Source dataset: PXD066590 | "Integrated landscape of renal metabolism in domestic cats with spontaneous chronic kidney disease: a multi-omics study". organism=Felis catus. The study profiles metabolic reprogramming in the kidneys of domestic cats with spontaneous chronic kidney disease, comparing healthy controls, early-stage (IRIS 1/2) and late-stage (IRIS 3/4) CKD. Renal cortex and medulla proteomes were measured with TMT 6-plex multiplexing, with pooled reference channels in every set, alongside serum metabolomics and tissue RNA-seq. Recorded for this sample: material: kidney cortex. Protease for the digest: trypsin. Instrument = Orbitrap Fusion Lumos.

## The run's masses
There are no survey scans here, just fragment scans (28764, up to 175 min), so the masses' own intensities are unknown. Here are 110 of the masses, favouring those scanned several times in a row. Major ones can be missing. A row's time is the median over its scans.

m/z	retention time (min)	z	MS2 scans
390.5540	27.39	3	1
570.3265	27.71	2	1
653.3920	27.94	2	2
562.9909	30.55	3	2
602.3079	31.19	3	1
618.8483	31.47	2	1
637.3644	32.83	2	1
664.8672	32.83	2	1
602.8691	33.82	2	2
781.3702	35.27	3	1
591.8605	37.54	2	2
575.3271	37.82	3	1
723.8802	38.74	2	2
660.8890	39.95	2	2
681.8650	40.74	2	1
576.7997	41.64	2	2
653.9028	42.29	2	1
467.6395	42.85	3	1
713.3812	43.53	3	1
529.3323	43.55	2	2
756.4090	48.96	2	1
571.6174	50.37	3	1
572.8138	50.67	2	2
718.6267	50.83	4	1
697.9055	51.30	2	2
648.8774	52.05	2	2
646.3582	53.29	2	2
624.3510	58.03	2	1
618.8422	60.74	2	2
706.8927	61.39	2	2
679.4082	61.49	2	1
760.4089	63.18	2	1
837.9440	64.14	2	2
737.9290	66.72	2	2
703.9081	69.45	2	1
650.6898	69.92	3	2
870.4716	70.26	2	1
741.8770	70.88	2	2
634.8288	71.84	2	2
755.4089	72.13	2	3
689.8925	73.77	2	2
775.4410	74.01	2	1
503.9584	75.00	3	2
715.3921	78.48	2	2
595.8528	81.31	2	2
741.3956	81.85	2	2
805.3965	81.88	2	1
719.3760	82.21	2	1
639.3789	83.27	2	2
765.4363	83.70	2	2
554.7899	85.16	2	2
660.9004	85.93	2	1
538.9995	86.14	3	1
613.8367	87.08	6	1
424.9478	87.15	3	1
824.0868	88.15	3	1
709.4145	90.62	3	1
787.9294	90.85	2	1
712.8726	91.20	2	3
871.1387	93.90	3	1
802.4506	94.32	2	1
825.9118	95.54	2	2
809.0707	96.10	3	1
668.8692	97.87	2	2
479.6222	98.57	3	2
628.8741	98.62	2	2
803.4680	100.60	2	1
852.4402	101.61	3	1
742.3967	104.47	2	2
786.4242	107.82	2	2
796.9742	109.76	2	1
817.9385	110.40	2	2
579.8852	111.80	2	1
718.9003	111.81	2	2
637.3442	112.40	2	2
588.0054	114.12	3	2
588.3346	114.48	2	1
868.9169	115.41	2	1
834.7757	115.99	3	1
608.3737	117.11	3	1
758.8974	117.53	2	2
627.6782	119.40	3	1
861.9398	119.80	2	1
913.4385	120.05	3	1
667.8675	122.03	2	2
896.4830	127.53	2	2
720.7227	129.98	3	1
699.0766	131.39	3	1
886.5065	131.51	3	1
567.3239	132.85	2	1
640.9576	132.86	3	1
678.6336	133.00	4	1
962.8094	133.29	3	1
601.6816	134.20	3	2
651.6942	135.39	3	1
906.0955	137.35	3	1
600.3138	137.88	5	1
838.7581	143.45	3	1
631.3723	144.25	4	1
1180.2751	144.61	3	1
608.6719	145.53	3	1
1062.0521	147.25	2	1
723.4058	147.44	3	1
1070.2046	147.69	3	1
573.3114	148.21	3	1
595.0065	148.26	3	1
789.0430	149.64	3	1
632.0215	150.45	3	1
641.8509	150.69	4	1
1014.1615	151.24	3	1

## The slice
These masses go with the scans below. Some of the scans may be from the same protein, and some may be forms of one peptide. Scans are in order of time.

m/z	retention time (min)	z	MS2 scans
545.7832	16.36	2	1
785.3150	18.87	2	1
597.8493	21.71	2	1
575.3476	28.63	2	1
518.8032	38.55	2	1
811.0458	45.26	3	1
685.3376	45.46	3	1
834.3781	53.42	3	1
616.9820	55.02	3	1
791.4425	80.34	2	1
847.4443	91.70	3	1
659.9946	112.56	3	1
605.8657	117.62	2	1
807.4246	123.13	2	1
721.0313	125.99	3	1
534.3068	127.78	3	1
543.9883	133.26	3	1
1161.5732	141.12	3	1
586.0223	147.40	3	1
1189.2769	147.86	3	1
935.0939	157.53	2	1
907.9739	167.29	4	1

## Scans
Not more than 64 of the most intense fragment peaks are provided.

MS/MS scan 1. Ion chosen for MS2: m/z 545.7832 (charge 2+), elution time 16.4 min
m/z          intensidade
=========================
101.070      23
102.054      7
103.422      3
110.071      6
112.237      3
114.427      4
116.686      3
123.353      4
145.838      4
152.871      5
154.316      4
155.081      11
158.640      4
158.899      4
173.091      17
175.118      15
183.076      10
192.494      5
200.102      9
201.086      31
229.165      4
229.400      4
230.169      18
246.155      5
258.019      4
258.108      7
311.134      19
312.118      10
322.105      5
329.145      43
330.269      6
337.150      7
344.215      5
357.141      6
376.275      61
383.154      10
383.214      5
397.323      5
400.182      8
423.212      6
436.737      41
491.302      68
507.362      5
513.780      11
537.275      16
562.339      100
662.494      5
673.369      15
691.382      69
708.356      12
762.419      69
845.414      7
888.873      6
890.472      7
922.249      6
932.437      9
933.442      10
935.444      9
Candidate: AEQAEADK(+229.16)
ID confidence: 99%
Close rivals: none in contention
Assignments: 376.275 (y1 +K(+229.16)), 491.302 (y2 +D), 562.339 (y3 +A), 691.382 (y4 +E), 762.419 (y5 +A), 890.472 (y6 +Q), 201.086 (b2 +AE), 329.145 (b3 +Q), 400.182 (b4 +A), 673.369 (y4-H2O), 436.737 (y6-H2O^2), 183.076 (b2-H2O), 311.134 (b3-H2O), 312.118 (b3-NH3), 383.154 (b4-NH3), 173.091 (a2), 200.102 (internal-QA), 258.108 (internal-EQ), 101.070 (immonium Q), 102.054 (immonium E), 230.169 (tag ion)

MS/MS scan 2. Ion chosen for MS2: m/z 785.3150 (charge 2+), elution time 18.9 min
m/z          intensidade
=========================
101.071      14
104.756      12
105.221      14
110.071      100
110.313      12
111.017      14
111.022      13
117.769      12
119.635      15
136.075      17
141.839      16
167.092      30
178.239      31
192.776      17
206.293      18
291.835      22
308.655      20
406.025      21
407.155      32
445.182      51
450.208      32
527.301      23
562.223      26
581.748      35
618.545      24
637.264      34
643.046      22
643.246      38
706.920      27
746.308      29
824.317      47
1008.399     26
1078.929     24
Candidate: YDGHSTYPSHQYD
ID confidence: 60%
Close rivals: none in contention
Assignments: 562.223 (y4), 746.308 (y6 +PS), 824.317 (b7), 1008.399 (b9 +PS), 637.264 (b11^2 +HQ), 407.155 (y3-H2O), 643.246 (b6-H2O), 450.208 (internal-PSHQ), 101.071 (immonium Q), 110.071 (immonium H), 136.075 (immonium Y)

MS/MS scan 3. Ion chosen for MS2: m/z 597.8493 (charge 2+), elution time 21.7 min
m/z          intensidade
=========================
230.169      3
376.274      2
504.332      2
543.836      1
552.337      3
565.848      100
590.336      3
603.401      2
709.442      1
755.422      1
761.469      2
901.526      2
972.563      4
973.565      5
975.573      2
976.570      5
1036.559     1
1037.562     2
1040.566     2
Candidate: (+229.16)-GM(+15.99)GTVQK(+229.16)
ID confidence: 90%
Close rivals: none in contention
Assignments: 376.274 (y1 +K(+229.16)), 504.332 (y2 +Q), 603.401 (y3 +V), 761.469 (y5 +GT), 755.422 (b6-CH4SO), 565.848 (precursor-CH4SO^2), 230.169 (tag ion)

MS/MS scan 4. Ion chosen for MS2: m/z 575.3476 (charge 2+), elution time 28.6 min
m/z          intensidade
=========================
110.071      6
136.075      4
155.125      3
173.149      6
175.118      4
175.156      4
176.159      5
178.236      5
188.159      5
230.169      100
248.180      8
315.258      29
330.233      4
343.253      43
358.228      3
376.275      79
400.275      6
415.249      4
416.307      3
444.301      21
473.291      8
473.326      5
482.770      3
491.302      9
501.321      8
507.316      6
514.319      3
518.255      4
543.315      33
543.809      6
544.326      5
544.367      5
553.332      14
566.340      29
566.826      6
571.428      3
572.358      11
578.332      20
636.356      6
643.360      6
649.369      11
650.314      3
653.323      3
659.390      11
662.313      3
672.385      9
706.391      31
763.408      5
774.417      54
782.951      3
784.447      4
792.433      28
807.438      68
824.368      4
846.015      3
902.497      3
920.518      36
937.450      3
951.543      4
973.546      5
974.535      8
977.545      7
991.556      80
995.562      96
Candidate: (+229.16)-LTGASDK(+229.16)
ID confidence: 99%
Close rivals: none in contention
Assignments: 376.275 (y1 +K(+229.16)), 491.302 (y2 +D), 578.332 (y3 +S), 649.369 (y4 +A), 706.391 (y5 +G), 807.438 (y6 +T), 343.253 (b1 +(+229.16)-L), 444.301 (b2 +T), 501.321 (b3 +G), 572.358 (b4 +A), 659.390 (b5 +S), 774.417 (b6 +D), 473.291 (y2-H2O), 315.258 (a1), 416.307 (a2), 473.326 (a3), 544.367 (a4), 566.340 (precursor-H2O^2), 230.169 (tag ion)

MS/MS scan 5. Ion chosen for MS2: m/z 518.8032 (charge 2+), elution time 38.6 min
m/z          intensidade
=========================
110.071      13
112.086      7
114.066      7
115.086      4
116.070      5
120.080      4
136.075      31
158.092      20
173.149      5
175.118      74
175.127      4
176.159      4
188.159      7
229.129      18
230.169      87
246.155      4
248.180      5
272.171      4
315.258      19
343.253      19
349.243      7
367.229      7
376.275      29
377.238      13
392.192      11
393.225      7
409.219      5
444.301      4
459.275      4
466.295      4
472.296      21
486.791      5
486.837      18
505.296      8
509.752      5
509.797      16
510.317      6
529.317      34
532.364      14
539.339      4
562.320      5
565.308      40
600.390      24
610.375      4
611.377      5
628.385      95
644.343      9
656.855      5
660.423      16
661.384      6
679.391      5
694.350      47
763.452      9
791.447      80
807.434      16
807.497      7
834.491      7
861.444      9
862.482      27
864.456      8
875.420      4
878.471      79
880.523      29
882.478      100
Candidate: (+229.16)-IEGVYAR
ID confidence: 99%
Close rivals: none in contention
Assignments: 175.118 (y1 +R), 246.155 (y2 +A), 409.219 (y3 +Y), 565.308 (y5 +GV), 694.350 (y6 +E), 343.253 (b1 +(+229.16)-I), 472.296 (b2 +E), 529.317 (b3 +G), 628.385 (b4 +V), 791.447 (b5 +Y), 862.482 (b6 +A), 158.092 (y1-NH3), 229.129 (y2-NH3), 392.192 (y3-NH3), 610.375 (b4-H2O), 315.258 (a1), 444.301 (a2), 600.390 (a4), 763.452 (a5), 834.491 (a6), 509.797 (precursor-H2O^2), 112.086 (immonium R-NH3), 136.075 (immonium Y), 230.169 (tag ion)

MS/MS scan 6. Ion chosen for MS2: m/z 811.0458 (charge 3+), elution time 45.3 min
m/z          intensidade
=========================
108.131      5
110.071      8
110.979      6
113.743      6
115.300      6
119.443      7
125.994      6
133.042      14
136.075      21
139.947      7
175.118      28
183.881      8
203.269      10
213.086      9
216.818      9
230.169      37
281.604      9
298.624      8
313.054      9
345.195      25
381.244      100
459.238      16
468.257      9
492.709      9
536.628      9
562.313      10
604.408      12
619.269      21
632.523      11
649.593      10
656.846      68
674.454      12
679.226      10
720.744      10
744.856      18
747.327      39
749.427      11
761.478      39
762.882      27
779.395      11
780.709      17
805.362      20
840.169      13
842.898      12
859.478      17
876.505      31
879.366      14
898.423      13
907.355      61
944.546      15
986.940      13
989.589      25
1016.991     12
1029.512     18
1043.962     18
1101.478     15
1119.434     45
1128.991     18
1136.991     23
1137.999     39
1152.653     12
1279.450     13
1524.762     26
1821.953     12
Candidate: (+229.16)-DNC(+57.02)QC(+57.02)PDC(+57.02)YLDSAK(+229.16)AR
ID confidence: 99%
Close rivals: none in contention
Assignments: 175.118 (y1 +R), 674.454 (y4 +AK(+229.16)A), 761.478 (y5 +S), 381.244 (y5^2), 876.505 (y6 +D), 989.589 (y7 +L), 1152.653 (y8 +Y), 656.846 (y9^2 +C(+57.02)), 1524.762 (y11 +PD), 762.882 (y11^2), 842.898 (y12^2 +C(+57.02)), 986.940 (y14^2 +C(+57.02)Q), 1043.962 (y15^2 +N), 345.195 (b1 +(+229.16)-D), 459.238 (b2 +N), 619.269 (b3 +C(+57.02)), 747.327 (b4 +Q), 907.355 (b5 +C(+57.02)), 1119.434 (b7 +PD), 1279.450 (b8 +C(+57.02)), 1128.991 (b15^2), 859.478 (y6-NH3), 898.423 (y13-NH3^2), 879.366 (a5), 805.362 (precursor-NH3^3), 213.086 (internal-PD), 133.042 (immonium C(cam)), 136.075 (immonium Y), 230.169 (tag ion)

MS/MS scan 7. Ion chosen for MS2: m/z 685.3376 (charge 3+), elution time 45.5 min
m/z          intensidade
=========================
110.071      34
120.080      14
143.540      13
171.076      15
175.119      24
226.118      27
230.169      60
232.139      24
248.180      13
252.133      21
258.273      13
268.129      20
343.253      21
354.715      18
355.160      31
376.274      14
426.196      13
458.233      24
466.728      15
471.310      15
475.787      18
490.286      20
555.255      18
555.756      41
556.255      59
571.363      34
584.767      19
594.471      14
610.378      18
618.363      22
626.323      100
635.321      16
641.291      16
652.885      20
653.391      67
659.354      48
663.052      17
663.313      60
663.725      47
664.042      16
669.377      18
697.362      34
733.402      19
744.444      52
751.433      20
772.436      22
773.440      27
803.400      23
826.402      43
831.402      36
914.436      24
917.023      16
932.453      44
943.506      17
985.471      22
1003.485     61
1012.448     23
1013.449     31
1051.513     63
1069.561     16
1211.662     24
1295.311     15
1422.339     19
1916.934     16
Candidate: (+229.16)-LC(+57.02)C(+57.02)PATAPQEAPAPEGR
ID confidence: 99%
Close rivals: none in contention
Assignments: 175.119 (y1 +R), 232.139 (y2 +G), 458.233 (y4 +PE), 626.323 (y6 +PA), 697.362 (y7 +A), 826.402 (y8 +E), 1051.513 (y10 +PQ), 343.253 (b1 +(+229.16)-L), 663.313 (b3 +C(+57.02)C(+57.02)), 831.402 (b5 +PA), 932.453 (b6 +T), 1003.485 (b7 +A), 914.436 (b6-H2O), 985.471 (b7-H2O), 635.321 (a3), 355.160 (internal-PQE), 426.196 (internal-APQE), 230.169 (tag ion)

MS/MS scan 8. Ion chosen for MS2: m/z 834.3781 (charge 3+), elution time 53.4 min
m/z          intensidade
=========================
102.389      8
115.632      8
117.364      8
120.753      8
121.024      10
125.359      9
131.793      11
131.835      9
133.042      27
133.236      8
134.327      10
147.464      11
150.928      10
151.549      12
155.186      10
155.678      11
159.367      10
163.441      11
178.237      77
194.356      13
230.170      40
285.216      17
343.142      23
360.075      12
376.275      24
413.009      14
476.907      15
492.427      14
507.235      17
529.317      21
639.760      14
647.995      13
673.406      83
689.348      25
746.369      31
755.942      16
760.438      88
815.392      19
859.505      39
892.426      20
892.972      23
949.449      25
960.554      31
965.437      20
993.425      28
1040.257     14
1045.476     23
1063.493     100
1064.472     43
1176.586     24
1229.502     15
Candidate: (+229.16)-EGIC(+57.02)GSC(+57.02)AM(+15.99)NINGGNTLAC(+57.02)TR
ID confidence: 99%
Close rivals: none in contention
Assignments: 507.235 (y4), 892.426 (y8), 949.449 (y9 +G), 1063.493 (y10 +N), 1176.586 (y11 +I), 529.317 (b3 +(+229.16)-EGI), 689.348 (b4 +C(+57.02)), 746.369 (b5 +G), 993.425 (b7 +SC(+57.02)), 1064.472 (b8 +A), 1045.476 (y10-H2O), 815.392 (b6-H2O), 965.437 (a7), 133.042 (immonium C(cam)), 230.170 (tag ion)

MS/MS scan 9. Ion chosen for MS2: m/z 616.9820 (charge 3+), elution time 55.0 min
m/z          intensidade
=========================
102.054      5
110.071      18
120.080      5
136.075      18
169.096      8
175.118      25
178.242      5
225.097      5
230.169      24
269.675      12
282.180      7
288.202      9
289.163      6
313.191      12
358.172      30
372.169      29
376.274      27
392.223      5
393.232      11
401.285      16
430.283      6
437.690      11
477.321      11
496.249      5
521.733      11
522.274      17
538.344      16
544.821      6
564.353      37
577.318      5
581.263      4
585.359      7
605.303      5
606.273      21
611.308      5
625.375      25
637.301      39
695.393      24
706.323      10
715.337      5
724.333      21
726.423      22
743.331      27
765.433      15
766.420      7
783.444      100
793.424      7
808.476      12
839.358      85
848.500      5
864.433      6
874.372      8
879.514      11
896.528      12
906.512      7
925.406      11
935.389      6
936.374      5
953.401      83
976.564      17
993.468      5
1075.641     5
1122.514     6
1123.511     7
Candidate: (+229.16)-SLM(+15.99)ASEEEYSTK(+229.16)
ID confidence: 90%
Close rivals: none in contention
Assignments: 376.274 (y1 +K(+229.16)), 477.321 (y2 +T), 564.353 (y3 +S), 430.283 (b2 +(+229.16)-SL), 577.318 (b3 +M(+15.99)), 864.433 (b6 +ASE), 993.468 (b7 +E), 1122.514 (b8 +E), 611.308 (precursor-NH3^3), 102.054 (immonium E), 136.075 (immonium Y), 230.169 (tag ion), 1123.511 (b8 13C)
Likely co-fragmented peptide: (+229.16)-YEDSNNLGTSHLLR/3 at m/z 616.65, with 175.118 (y1), 288.202 (y2), 401.285 (y3), 522.274 (b2), 538.344 (y4), 625.375 (y5), 637.301 (b3), 724.333 (b4), 726.423 (y6), 783.444 (y7), 896.528 (y8)

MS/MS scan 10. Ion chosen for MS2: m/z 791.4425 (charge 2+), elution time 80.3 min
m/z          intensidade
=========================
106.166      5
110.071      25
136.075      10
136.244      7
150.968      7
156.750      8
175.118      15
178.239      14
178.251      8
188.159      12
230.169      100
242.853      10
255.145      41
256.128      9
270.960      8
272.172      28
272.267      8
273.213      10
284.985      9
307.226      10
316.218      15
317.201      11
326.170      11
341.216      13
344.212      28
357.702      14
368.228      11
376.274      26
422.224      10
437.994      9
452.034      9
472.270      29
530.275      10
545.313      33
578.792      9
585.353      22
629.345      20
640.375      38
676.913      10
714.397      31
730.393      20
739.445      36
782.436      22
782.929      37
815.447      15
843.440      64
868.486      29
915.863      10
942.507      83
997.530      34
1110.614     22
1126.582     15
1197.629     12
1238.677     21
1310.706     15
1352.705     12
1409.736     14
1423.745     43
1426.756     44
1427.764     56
Candidate: (+229.16)-NQLEEVPSALPR
ID confidence: 99%
Close rivals: none in contention
Assignments: 175.118 (y1 +R), 272.172 (y2 +P), 640.375 (y6), 739.445 (y7 +V), 868.486 (y8 +E), 997.530 (y9 +E), 1110.614 (y10 +L), 1238.677 (y11 +Q), 344.212 (b1 +(+229.16)-N), 472.270 (b2 +Q), 585.353 (b3 +L), 714.397 (b4 +E), 843.440 (b5 +E), 942.507 (b6 +V), 1126.582 (b8 +PS), 1197.629 (b9 +A), 1310.706 (b10 +L), 255.145 (y2-NH3), 368.228 (y3-NH3), 316.218 (a1), 815.447 (a5), 782.436 (precursor-H2O^2), 782.929 (precursor-NH3^2), 256.128 (internal-PSA), 326.170 (internal-EVP), 230.169 (tag ion)

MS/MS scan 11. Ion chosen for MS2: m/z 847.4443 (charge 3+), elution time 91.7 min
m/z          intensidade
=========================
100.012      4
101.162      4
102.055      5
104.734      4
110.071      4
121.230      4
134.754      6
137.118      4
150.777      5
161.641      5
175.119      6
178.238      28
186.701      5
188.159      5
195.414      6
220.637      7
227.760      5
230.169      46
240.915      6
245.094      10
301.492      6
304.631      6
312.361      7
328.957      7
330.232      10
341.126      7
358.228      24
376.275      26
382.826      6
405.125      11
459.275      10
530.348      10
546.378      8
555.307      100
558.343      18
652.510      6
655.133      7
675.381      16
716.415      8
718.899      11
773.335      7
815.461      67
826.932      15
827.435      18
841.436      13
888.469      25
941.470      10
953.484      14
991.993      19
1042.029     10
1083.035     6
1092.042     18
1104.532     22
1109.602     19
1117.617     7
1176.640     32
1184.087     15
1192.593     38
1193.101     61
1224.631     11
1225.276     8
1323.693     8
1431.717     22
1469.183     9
Candidate: (+229.16)-QTVTGGDSEIVDGFNVC(+57.02)RK(+229.16)
ID confidence: 99%
Close rivals: none in contention
Assignments: 376.275 (y1 +K(+229.16)), 1109.602 (y7), 555.307 (y7^2), 1224.631 (y8 +D), 1323.693 (y9 +V), 718.899 (y10^2 +I), 826.932 (y12^2 +SE), 941.470 (y15^2 +GGD), 991.993 (y16^2 +T), 1092.042 (y18^2 +TV), 358.228 (b1 +(+229.16)-Q), 459.275 (b2 +T), 558.343 (b3 +V), 716.415 (b5 +TG), 888.469 (b7 +GD), 1104.532 (b9 +SE), 1431.717 (b12 +IVD), 1083.035 (b18^2), 675.381 (y3-NH3), 330.232 (a1), 530.348 (a3), 841.436 (precursor-H2O^3), 102.055 (immonium E), 230.169 (tag ion), 827.435 (y12^2 13C)

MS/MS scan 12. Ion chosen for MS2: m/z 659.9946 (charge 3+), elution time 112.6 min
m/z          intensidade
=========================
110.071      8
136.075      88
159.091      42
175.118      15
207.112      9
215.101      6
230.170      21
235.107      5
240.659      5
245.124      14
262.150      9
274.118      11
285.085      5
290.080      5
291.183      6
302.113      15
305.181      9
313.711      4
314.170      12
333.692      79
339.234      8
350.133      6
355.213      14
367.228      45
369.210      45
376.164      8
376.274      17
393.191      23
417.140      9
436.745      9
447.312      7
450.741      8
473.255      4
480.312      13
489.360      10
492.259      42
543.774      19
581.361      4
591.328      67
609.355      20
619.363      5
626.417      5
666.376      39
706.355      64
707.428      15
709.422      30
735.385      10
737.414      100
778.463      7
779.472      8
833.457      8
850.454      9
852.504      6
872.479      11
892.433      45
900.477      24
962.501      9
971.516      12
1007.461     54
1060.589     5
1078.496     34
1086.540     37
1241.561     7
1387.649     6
Candidate: (+229.16)-HLEGAYADWDVVMSR
ID confidence: 99%
Close rivals: none in contention
Assignments: 175.118 (y1 +R), 262.150 (y2 +S), 393.191 (y3 +M), 492.259 (y4 +V), 591.328 (y5 +V), 706.355 (y6 +D), 892.433 (y7 +W), 1007.461 (y8 +D), 1078.496 (y9 +A), 1241.561 (y10 +Y), 367.228 (b1 +(+229.16)-H), 480.312 (b2 +L), 240.659 (b2^2), 609.355 (b3 +E), 305.181 (b3^2), 666.376 (b4 +G), 333.692 (b4^2), 737.414 (b5 +A), 369.210 (b5^2), 900.477 (b6 +Y), 450.741 (b6^2), 971.516 (b7 +A), 1086.540 (b8 +D), 543.774 (b8^2), 1387.649 (b10 +WD), 245.124 (y2-NH3), 376.164 (y3-NH3), 339.234 (a1), 581.361 (a3), 709.422 (a5), 872.479 (a6), 207.112 (internal-AY-CO), 215.101 (internal-DV), 235.107 (internal-AY), 274.118 (internal-DW-CO), 302.113 (internal-DW), 314.170 (internal-DVV), 350.133 (internal-YAD), 417.140 (internal-DWD), 110.071 (immonium H), 136.075 (immonium Y), 159.091 (immonium W), 230.170 (tag ion)

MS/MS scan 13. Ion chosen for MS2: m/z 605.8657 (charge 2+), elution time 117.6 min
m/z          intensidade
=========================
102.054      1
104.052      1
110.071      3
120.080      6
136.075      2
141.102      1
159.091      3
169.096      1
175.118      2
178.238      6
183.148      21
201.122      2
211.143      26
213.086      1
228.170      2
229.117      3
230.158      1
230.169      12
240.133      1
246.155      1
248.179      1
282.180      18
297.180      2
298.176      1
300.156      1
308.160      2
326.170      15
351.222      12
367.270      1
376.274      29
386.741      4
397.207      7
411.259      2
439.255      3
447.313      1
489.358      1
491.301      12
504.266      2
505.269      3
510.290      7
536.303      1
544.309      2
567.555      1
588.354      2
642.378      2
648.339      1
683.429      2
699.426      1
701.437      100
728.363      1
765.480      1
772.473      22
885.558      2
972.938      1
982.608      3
Candidate: IDPLAPLDK(+229.16)
ID confidence: 99%
Close rivals: none in contention
Assignments: 376.274 (y1 +K(+229.16)), 491.301 (y2 +D), 701.437 (y4 +PL), 351.222 (y4^2), 772.473 (y5 +A), 386.741 (y5^2), 885.558 (y6 +L), 982.608 (y7 +P), 229.117 (b2 +ID), 326.170 (b3 +P), 439.255 (b4 +L), 510.290 (b5 +A), 683.429 (y4-H2O), 308.160 (b3-H2O), 201.122 (a2), 298.176 (a3), 411.259 (a4), 141.102 (internal-AP-CO), 169.096 (internal-AP), 183.148 (internal-PL-CO), 211.143 (internal-PL), 213.086 (internal-DP), 282.180 (internal-PLA), 397.207 (internal-DPLA), 230.169 (tag ion)

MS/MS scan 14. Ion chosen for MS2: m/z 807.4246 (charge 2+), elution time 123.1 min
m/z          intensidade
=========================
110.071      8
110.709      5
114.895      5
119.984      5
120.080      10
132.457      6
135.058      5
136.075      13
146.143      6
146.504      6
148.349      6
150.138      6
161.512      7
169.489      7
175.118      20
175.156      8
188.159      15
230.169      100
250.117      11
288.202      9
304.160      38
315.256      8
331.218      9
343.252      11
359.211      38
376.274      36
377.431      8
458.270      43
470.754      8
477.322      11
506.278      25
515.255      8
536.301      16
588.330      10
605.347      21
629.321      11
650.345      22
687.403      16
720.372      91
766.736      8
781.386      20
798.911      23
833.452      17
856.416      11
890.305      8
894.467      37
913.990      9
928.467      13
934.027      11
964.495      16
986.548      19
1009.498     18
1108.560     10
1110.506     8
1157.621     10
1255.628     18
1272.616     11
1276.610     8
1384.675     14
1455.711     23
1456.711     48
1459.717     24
Candidate: (+229.16)-EFVDLMNC(+57.02)K(+229.16)
ID confidence: 99%
Close rivals: none in contention
Assignments: 376.274 (y1 +K(+229.16)), 536.301 (y2 +C(+57.02)), 650.345 (y3 +N), 781.386 (y4 +M), 894.467 (y5 +L), 1009.498 (y6 +D), 1108.560 (y7 +V), 1255.628 (y8 +F), 359.211 (b1 +(+229.16)-E), 506.278 (b2 +F), 605.347 (b3 +V), 720.372 (b4 +D), 833.452 (b5 +L), 964.495 (b6 +M), 331.218 (a1), 798.911 (precursor-NH3^2), 120.080 (immonium F), 230.169 (tag ion)

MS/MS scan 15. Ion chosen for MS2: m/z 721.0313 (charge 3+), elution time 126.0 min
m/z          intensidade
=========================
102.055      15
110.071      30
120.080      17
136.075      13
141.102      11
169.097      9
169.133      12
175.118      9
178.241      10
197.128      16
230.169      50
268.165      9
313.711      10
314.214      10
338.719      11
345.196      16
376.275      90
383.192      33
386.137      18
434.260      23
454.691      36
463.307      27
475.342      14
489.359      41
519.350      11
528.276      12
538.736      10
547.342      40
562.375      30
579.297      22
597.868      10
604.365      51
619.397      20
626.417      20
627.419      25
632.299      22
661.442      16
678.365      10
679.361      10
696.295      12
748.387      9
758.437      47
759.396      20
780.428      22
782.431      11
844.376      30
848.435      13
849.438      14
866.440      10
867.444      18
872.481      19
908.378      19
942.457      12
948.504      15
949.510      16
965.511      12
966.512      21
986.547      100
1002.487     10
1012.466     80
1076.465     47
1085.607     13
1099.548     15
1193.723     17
Candidate: (+229.16)-GFIGPGIDVPAPDM(+15.99)STGER
ID confidence: 99%
Close rivals: none in contention
Assignments: 175.118 (y1 +R), 696.295 (y6), 908.378 (y8 +PD), 454.691 (y8^2), 1076.465 (y10 +PA), 538.736 (y10^2), 434.260 (b2 +(+229.16)-GF), 547.342 (b3 +I), 604.365 (b4 +G), 758.437 (b6 +PG), 986.547 (b8 +ID), 1085.607 (b9 +V), 632.299 (y6-CH4SO), 844.376 (y8-CH4SO), 1012.466 (y10-CH4SO), 519.350 (a3), 268.165 (internal-IGP), 383.192 (internal-PGID), 102.055 (immonium E), 120.080 (immonium F), 230.169 (tag ion)
Likely co-fragmented peptide: (+229.16)-DYAVSTVPVADALHLK(+229.16)/3 at m/z 719.75, with 376.275 (y1), 489.359 (y2), 579.297 (b3), 626.417 (y3), 678.365 (b4), 866.440 (b6), 965.511 (b7)

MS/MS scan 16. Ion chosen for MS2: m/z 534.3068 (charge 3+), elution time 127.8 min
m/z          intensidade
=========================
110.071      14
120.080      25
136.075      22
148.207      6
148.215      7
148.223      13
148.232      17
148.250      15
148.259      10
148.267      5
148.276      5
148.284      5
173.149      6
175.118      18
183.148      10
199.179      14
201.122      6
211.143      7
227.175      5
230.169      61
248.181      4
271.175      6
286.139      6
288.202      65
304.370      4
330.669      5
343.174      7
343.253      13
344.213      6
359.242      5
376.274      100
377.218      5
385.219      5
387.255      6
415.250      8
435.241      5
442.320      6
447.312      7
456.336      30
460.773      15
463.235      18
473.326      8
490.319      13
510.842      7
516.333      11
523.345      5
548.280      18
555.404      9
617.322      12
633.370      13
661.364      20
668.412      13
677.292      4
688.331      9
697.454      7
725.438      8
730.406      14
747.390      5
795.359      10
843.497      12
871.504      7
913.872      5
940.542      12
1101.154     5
Candidate: RVEYIPLLEEALR
ID confidence: 99%
Close rivals: none in contention
Assignments: 175.118 (y1 +R), 288.202 (y2 +L), 359.242 (y3 +A), 617.322 (y5 +EE), 730.406 (y6 +L), 843.497 (y7 +L), 940.542 (y8 +P), 385.219 (b3 +RVE), 548.280 (b4 +Y), 661.364 (b5 +I), 871.504 (b7 +PL), 271.175 (y2-NH3), 120.080 (b2-NH3^2), 633.370 (a5), 136.075 (immonium Y)

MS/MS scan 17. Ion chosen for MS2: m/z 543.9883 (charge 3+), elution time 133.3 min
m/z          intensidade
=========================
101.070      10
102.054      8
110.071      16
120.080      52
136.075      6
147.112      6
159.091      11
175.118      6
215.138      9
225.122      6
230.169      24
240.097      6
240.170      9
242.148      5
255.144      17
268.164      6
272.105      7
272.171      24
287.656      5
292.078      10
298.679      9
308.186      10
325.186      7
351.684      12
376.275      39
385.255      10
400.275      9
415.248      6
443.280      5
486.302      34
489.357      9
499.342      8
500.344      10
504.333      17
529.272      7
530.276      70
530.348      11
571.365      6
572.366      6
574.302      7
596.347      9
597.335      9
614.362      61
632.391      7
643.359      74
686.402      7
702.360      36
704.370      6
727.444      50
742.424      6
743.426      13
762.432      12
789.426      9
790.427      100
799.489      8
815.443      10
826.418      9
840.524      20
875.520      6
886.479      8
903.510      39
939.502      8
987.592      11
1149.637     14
Candidate: (+229.16)-GQDIFIIQTIPR
ID confidence: 99%
Close rivals: none in contention
Assignments: 175.118 (y1 +R), 272.171 (y2 +P), 385.255 (y3 +I), 486.302 (y4 +T), 614.362 (y5 +Q), 727.444 (y6 +I), 840.524 (y7 +I), 987.592 (y8 +F), 415.248 (b2 +(+229.16)-GQ), 530.276 (b3 +D), 643.359 (b4 +I), 790.427 (b5 +F), 903.510 (b6 +I), 255.144 (y2-NH3), 596.347 (y5-H2O), 597.335 (y5-NH3), 298.679 (y5-H2O^2), 886.479 (b6-NH3), 762.432 (a5), 875.520 (a6), 215.138 (internal-TI), 242.148 (internal-IQ), 101.070 (immonium Q), 120.080 (immonium F), 230.169 (tag ion)

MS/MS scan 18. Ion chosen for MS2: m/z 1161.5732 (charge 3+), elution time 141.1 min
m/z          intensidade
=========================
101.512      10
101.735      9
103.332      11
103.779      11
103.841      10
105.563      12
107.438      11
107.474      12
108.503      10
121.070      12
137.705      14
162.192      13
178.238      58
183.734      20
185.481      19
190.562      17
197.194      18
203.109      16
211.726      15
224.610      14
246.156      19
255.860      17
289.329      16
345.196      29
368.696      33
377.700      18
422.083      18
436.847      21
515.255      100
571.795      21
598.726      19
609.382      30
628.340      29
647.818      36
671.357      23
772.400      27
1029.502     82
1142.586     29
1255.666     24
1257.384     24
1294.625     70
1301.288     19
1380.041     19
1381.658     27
Candidate: none found

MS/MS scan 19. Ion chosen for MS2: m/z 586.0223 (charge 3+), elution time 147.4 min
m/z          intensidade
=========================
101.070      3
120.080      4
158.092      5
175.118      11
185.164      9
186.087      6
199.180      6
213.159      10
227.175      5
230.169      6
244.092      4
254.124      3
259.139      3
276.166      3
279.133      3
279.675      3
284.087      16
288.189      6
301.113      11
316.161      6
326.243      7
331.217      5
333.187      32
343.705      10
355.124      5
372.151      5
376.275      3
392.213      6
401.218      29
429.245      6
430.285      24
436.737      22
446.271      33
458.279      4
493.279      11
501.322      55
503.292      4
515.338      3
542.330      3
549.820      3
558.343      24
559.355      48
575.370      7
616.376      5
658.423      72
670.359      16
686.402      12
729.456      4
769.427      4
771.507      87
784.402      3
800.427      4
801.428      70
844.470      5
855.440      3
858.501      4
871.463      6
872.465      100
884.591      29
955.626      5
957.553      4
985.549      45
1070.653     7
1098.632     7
Candidate: (+229.16)-TVAGQDAIIVLLGTR
ID confidence: 99%
Close rivals: none in contention
Assignments: 175.118 (y1 +R), 276.166 (y2 +T), 333.187 (y3 +G), 446.271 (y4 +L), 559.355 (y5 +L), 658.423 (y6 +V), 771.507 (y7 +I), 884.591 (y8 +I), 955.626 (y9 +A), 1070.653 (y10 +D), 331.217 (b1 +(+229.16)-T), 430.285 (b2 +V), 501.322 (b3 +A), 558.343 (b4 +G), 686.402 (b5 +Q), 801.428 (b6 +D), 872.465 (b7 +A), 985.549 (b8 +I), 1098.632 (b9 +I), 158.092 (y1-NH3), 259.139 (y2-NH3), 316.161 (y3-NH3), 429.245 (y4-NH3), 542.330 (y5-NH3), 784.402 (b6-NH3), 855.440 (b7-NH3), 844.470 (a7), 957.553 (a8), 185.164 (internal-IV-CO), 186.087 (internal-GQ), 199.180 (internal-II-CO), 213.159 (internal-IV), 227.175 (internal-II), 244.092 (internal-QD), 301.113 (internal-GQD), 326.243 (internal-IIV), 372.151 (internal-AGQD), 101.070 (immonium Q), 230.169 (tag ion)

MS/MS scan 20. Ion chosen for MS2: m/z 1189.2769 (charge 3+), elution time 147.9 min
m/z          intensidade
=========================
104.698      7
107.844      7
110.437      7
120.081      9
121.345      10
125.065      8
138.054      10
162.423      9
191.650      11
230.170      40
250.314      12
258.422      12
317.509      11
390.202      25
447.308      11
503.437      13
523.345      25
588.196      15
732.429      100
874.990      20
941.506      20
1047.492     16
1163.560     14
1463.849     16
Candidate: (+229.16)-C(+57.02)IGVGESDGSIWNPDGIDPK(+229.16)ELEDFK(+229.16) with an M+1 precursor
ID confidence: 60%
Close rivals: none in contention
Assignments: 523.345 (y2 +FK(+229.16)), 1463.849 (y8), 732.429 (y8^2), 874.990 (y11^2 +GID), 390.202 (b1 +(+229.16)-C(+57.02)), 1047.492 (b8), 120.081 (immonium F), 230.170 (tag ion)

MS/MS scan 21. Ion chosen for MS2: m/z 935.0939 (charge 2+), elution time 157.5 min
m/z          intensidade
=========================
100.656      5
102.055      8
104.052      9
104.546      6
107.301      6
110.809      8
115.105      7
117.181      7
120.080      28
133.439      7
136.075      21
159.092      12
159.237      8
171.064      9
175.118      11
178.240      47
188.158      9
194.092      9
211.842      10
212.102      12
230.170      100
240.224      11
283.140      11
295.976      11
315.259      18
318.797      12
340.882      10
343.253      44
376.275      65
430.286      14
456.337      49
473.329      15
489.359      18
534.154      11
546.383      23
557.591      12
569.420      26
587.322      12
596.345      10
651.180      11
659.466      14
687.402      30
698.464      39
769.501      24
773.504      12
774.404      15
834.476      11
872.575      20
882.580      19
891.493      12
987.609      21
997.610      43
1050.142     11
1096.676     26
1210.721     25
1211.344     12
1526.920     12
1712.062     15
Candidate: (+229.16)-LLIEALDVNIGIK(+229.16)
ID confidence: 99%
Close rivals: none in contention
Assignments: 376.275 (y1 +K(+229.16)), 489.359 (y2 +I), 546.383 (y3 +G), 659.466 (y4 +I), 773.504 (y5 +N), 872.575 (y6 +V), 987.609 (y7 +D), 1526.920 (y12), 343.253 (b1 +(+229.16)-L), 456.337 (b2 +L), 569.420 (b3 +I), 698.464 (b4 +E), 769.501 (b5 +A), 882.580 (b6 +L), 997.610 (b7 +D), 1096.676 (b8 +V), 1210.721 (b9 +N), 315.259 (a1), 102.055 (immonium E), 230.170 (tag ion)

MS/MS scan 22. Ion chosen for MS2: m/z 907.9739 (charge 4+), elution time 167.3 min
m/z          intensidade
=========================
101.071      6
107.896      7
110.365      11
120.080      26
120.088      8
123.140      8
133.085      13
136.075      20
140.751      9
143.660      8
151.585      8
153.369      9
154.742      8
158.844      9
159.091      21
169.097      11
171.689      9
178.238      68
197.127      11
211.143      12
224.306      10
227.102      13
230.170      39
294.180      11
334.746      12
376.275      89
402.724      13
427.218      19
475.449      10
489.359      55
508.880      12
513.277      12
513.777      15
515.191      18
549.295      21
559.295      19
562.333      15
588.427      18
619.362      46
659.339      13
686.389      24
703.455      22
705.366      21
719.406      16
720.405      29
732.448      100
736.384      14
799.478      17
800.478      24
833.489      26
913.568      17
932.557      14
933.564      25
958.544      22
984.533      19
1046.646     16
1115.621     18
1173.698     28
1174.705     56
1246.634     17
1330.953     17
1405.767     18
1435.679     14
Candidate: (+229.16)-ELFLPEC(+57.02)QYWGSELQLPTLDFEDVLK(+229.16) with an M+1 precursor
ID confidence: 90%
Close rivals: none in contention
Assignments: 376.275 (y1 +K(+229.16)), 489.359 (y2 +L), 588.427 (y3 +V), 703.455 (y4 +D), 1405.767 (y10), 619.362 (b3 +(+229.16)-ELF), 732.448 (b4 +L), 958.544 (b6 +PE), 1246.634 (b8 +C(+57.02)Q), 427.218 (internal-PTLD), 515.191 (internal-PEC(+57.02)Q), 101.071 (immonium Q), 120.080 (immonium F), 136.075 (immonium Y), 159.091 (immonium W), 230.170 (tag ion)

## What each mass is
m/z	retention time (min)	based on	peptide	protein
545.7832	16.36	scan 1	AEQAEADK(+229.16)	TPM2
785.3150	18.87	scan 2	YDGHSTYPSHQYD (uncertain)	BLVRB, if the peptide is right
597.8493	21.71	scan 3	(+229.16)-GM(+15.99)GTVQK(+229.16)	60S ribosomal protein L21 (A0ABI7Z9L7)
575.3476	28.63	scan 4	(+229.16)-LTGASDK(+229.16)	BBOX1
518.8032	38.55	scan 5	(+229.16)-IEGVYAR	Large ribosomal subunit protein eL33 (A0ABI8ALQ7)
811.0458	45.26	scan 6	(+229.16)-DNC(+57.02)QC(+57.02)PDC(+57.02)YLDSAK(+229.16)AR	BBOX1
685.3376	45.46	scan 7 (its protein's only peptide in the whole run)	(+229.16)-LC(+57.02)C(+57.02)PATAPQEAPAPEGR	ZNF428 (rests on one peptide)
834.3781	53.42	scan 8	(+229.16)-EGIC(+57.02)GSC(+57.02)AM(+15.99)NINGGNTLAC(+57.02)TR	SDHB
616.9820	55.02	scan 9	(+229.16)-SLM(+15.99)ASEEEYSTK(+229.16)	TPM2
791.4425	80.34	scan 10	(+229.16)-NQLEEVPSALPR	PRELP
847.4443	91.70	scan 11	(+229.16)-QTVTGGDSEIVDGFNVC(+57.02)RK(+229.16)	BBOX1
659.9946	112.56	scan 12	(+229.16)-HLEGAYADWDVVMSR	BBOX1
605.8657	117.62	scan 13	IDPLAPLDK(+229.16)	ADH5
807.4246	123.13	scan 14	(+229.16)-EFVDLMNC(+57.02)K(+229.16)	BBOX1
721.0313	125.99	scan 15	(+229.16)-GFIGPGIDVPAPDM(+15.99)STGER	GLUD1
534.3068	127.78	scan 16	RVEYIPLLEEALR	ACSS3
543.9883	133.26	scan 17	(+229.16)-GQDIFIIQTIPR	PRPSAP1
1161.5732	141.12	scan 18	unknown	-
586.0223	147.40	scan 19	(+229.16)-TVAGQDAIIVLLGTR	BLVRB
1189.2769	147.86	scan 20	(+229.16)-C(+57.02)IGVGESDGSIWNPDGIDPK(+229.16)ELEDFK(+229.16) with an M+1 precursor (uncertain)	GLUD1, if the peptide is right
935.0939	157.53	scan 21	(+229.16)-LLIEALDVNIGIK(+229.16)	BBOX1
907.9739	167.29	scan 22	(+229.16)-ELFLPEC(+57.02)QYWGSELQLPTLDFEDVLK(+229.16) with an M+1 precursor	BBOX1

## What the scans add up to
- Scans 1 and 9: 2 peptides of Tropomyosin 2 (TPM2, A0ABI7X2V9). These scans cover residues 22-29 and 206-217 of its 284 residues.
- Scans 4, 6, 11, 12, 14, 21 and 22: 7 peptides of gamma-butyrobetaine dioxygenase (BBOX1, A0ABI7XT10). These scans cover residues 36-51, 53-65, 107-132, 152-158, 222-240, 316-324 and 361-375 of its 387 residues.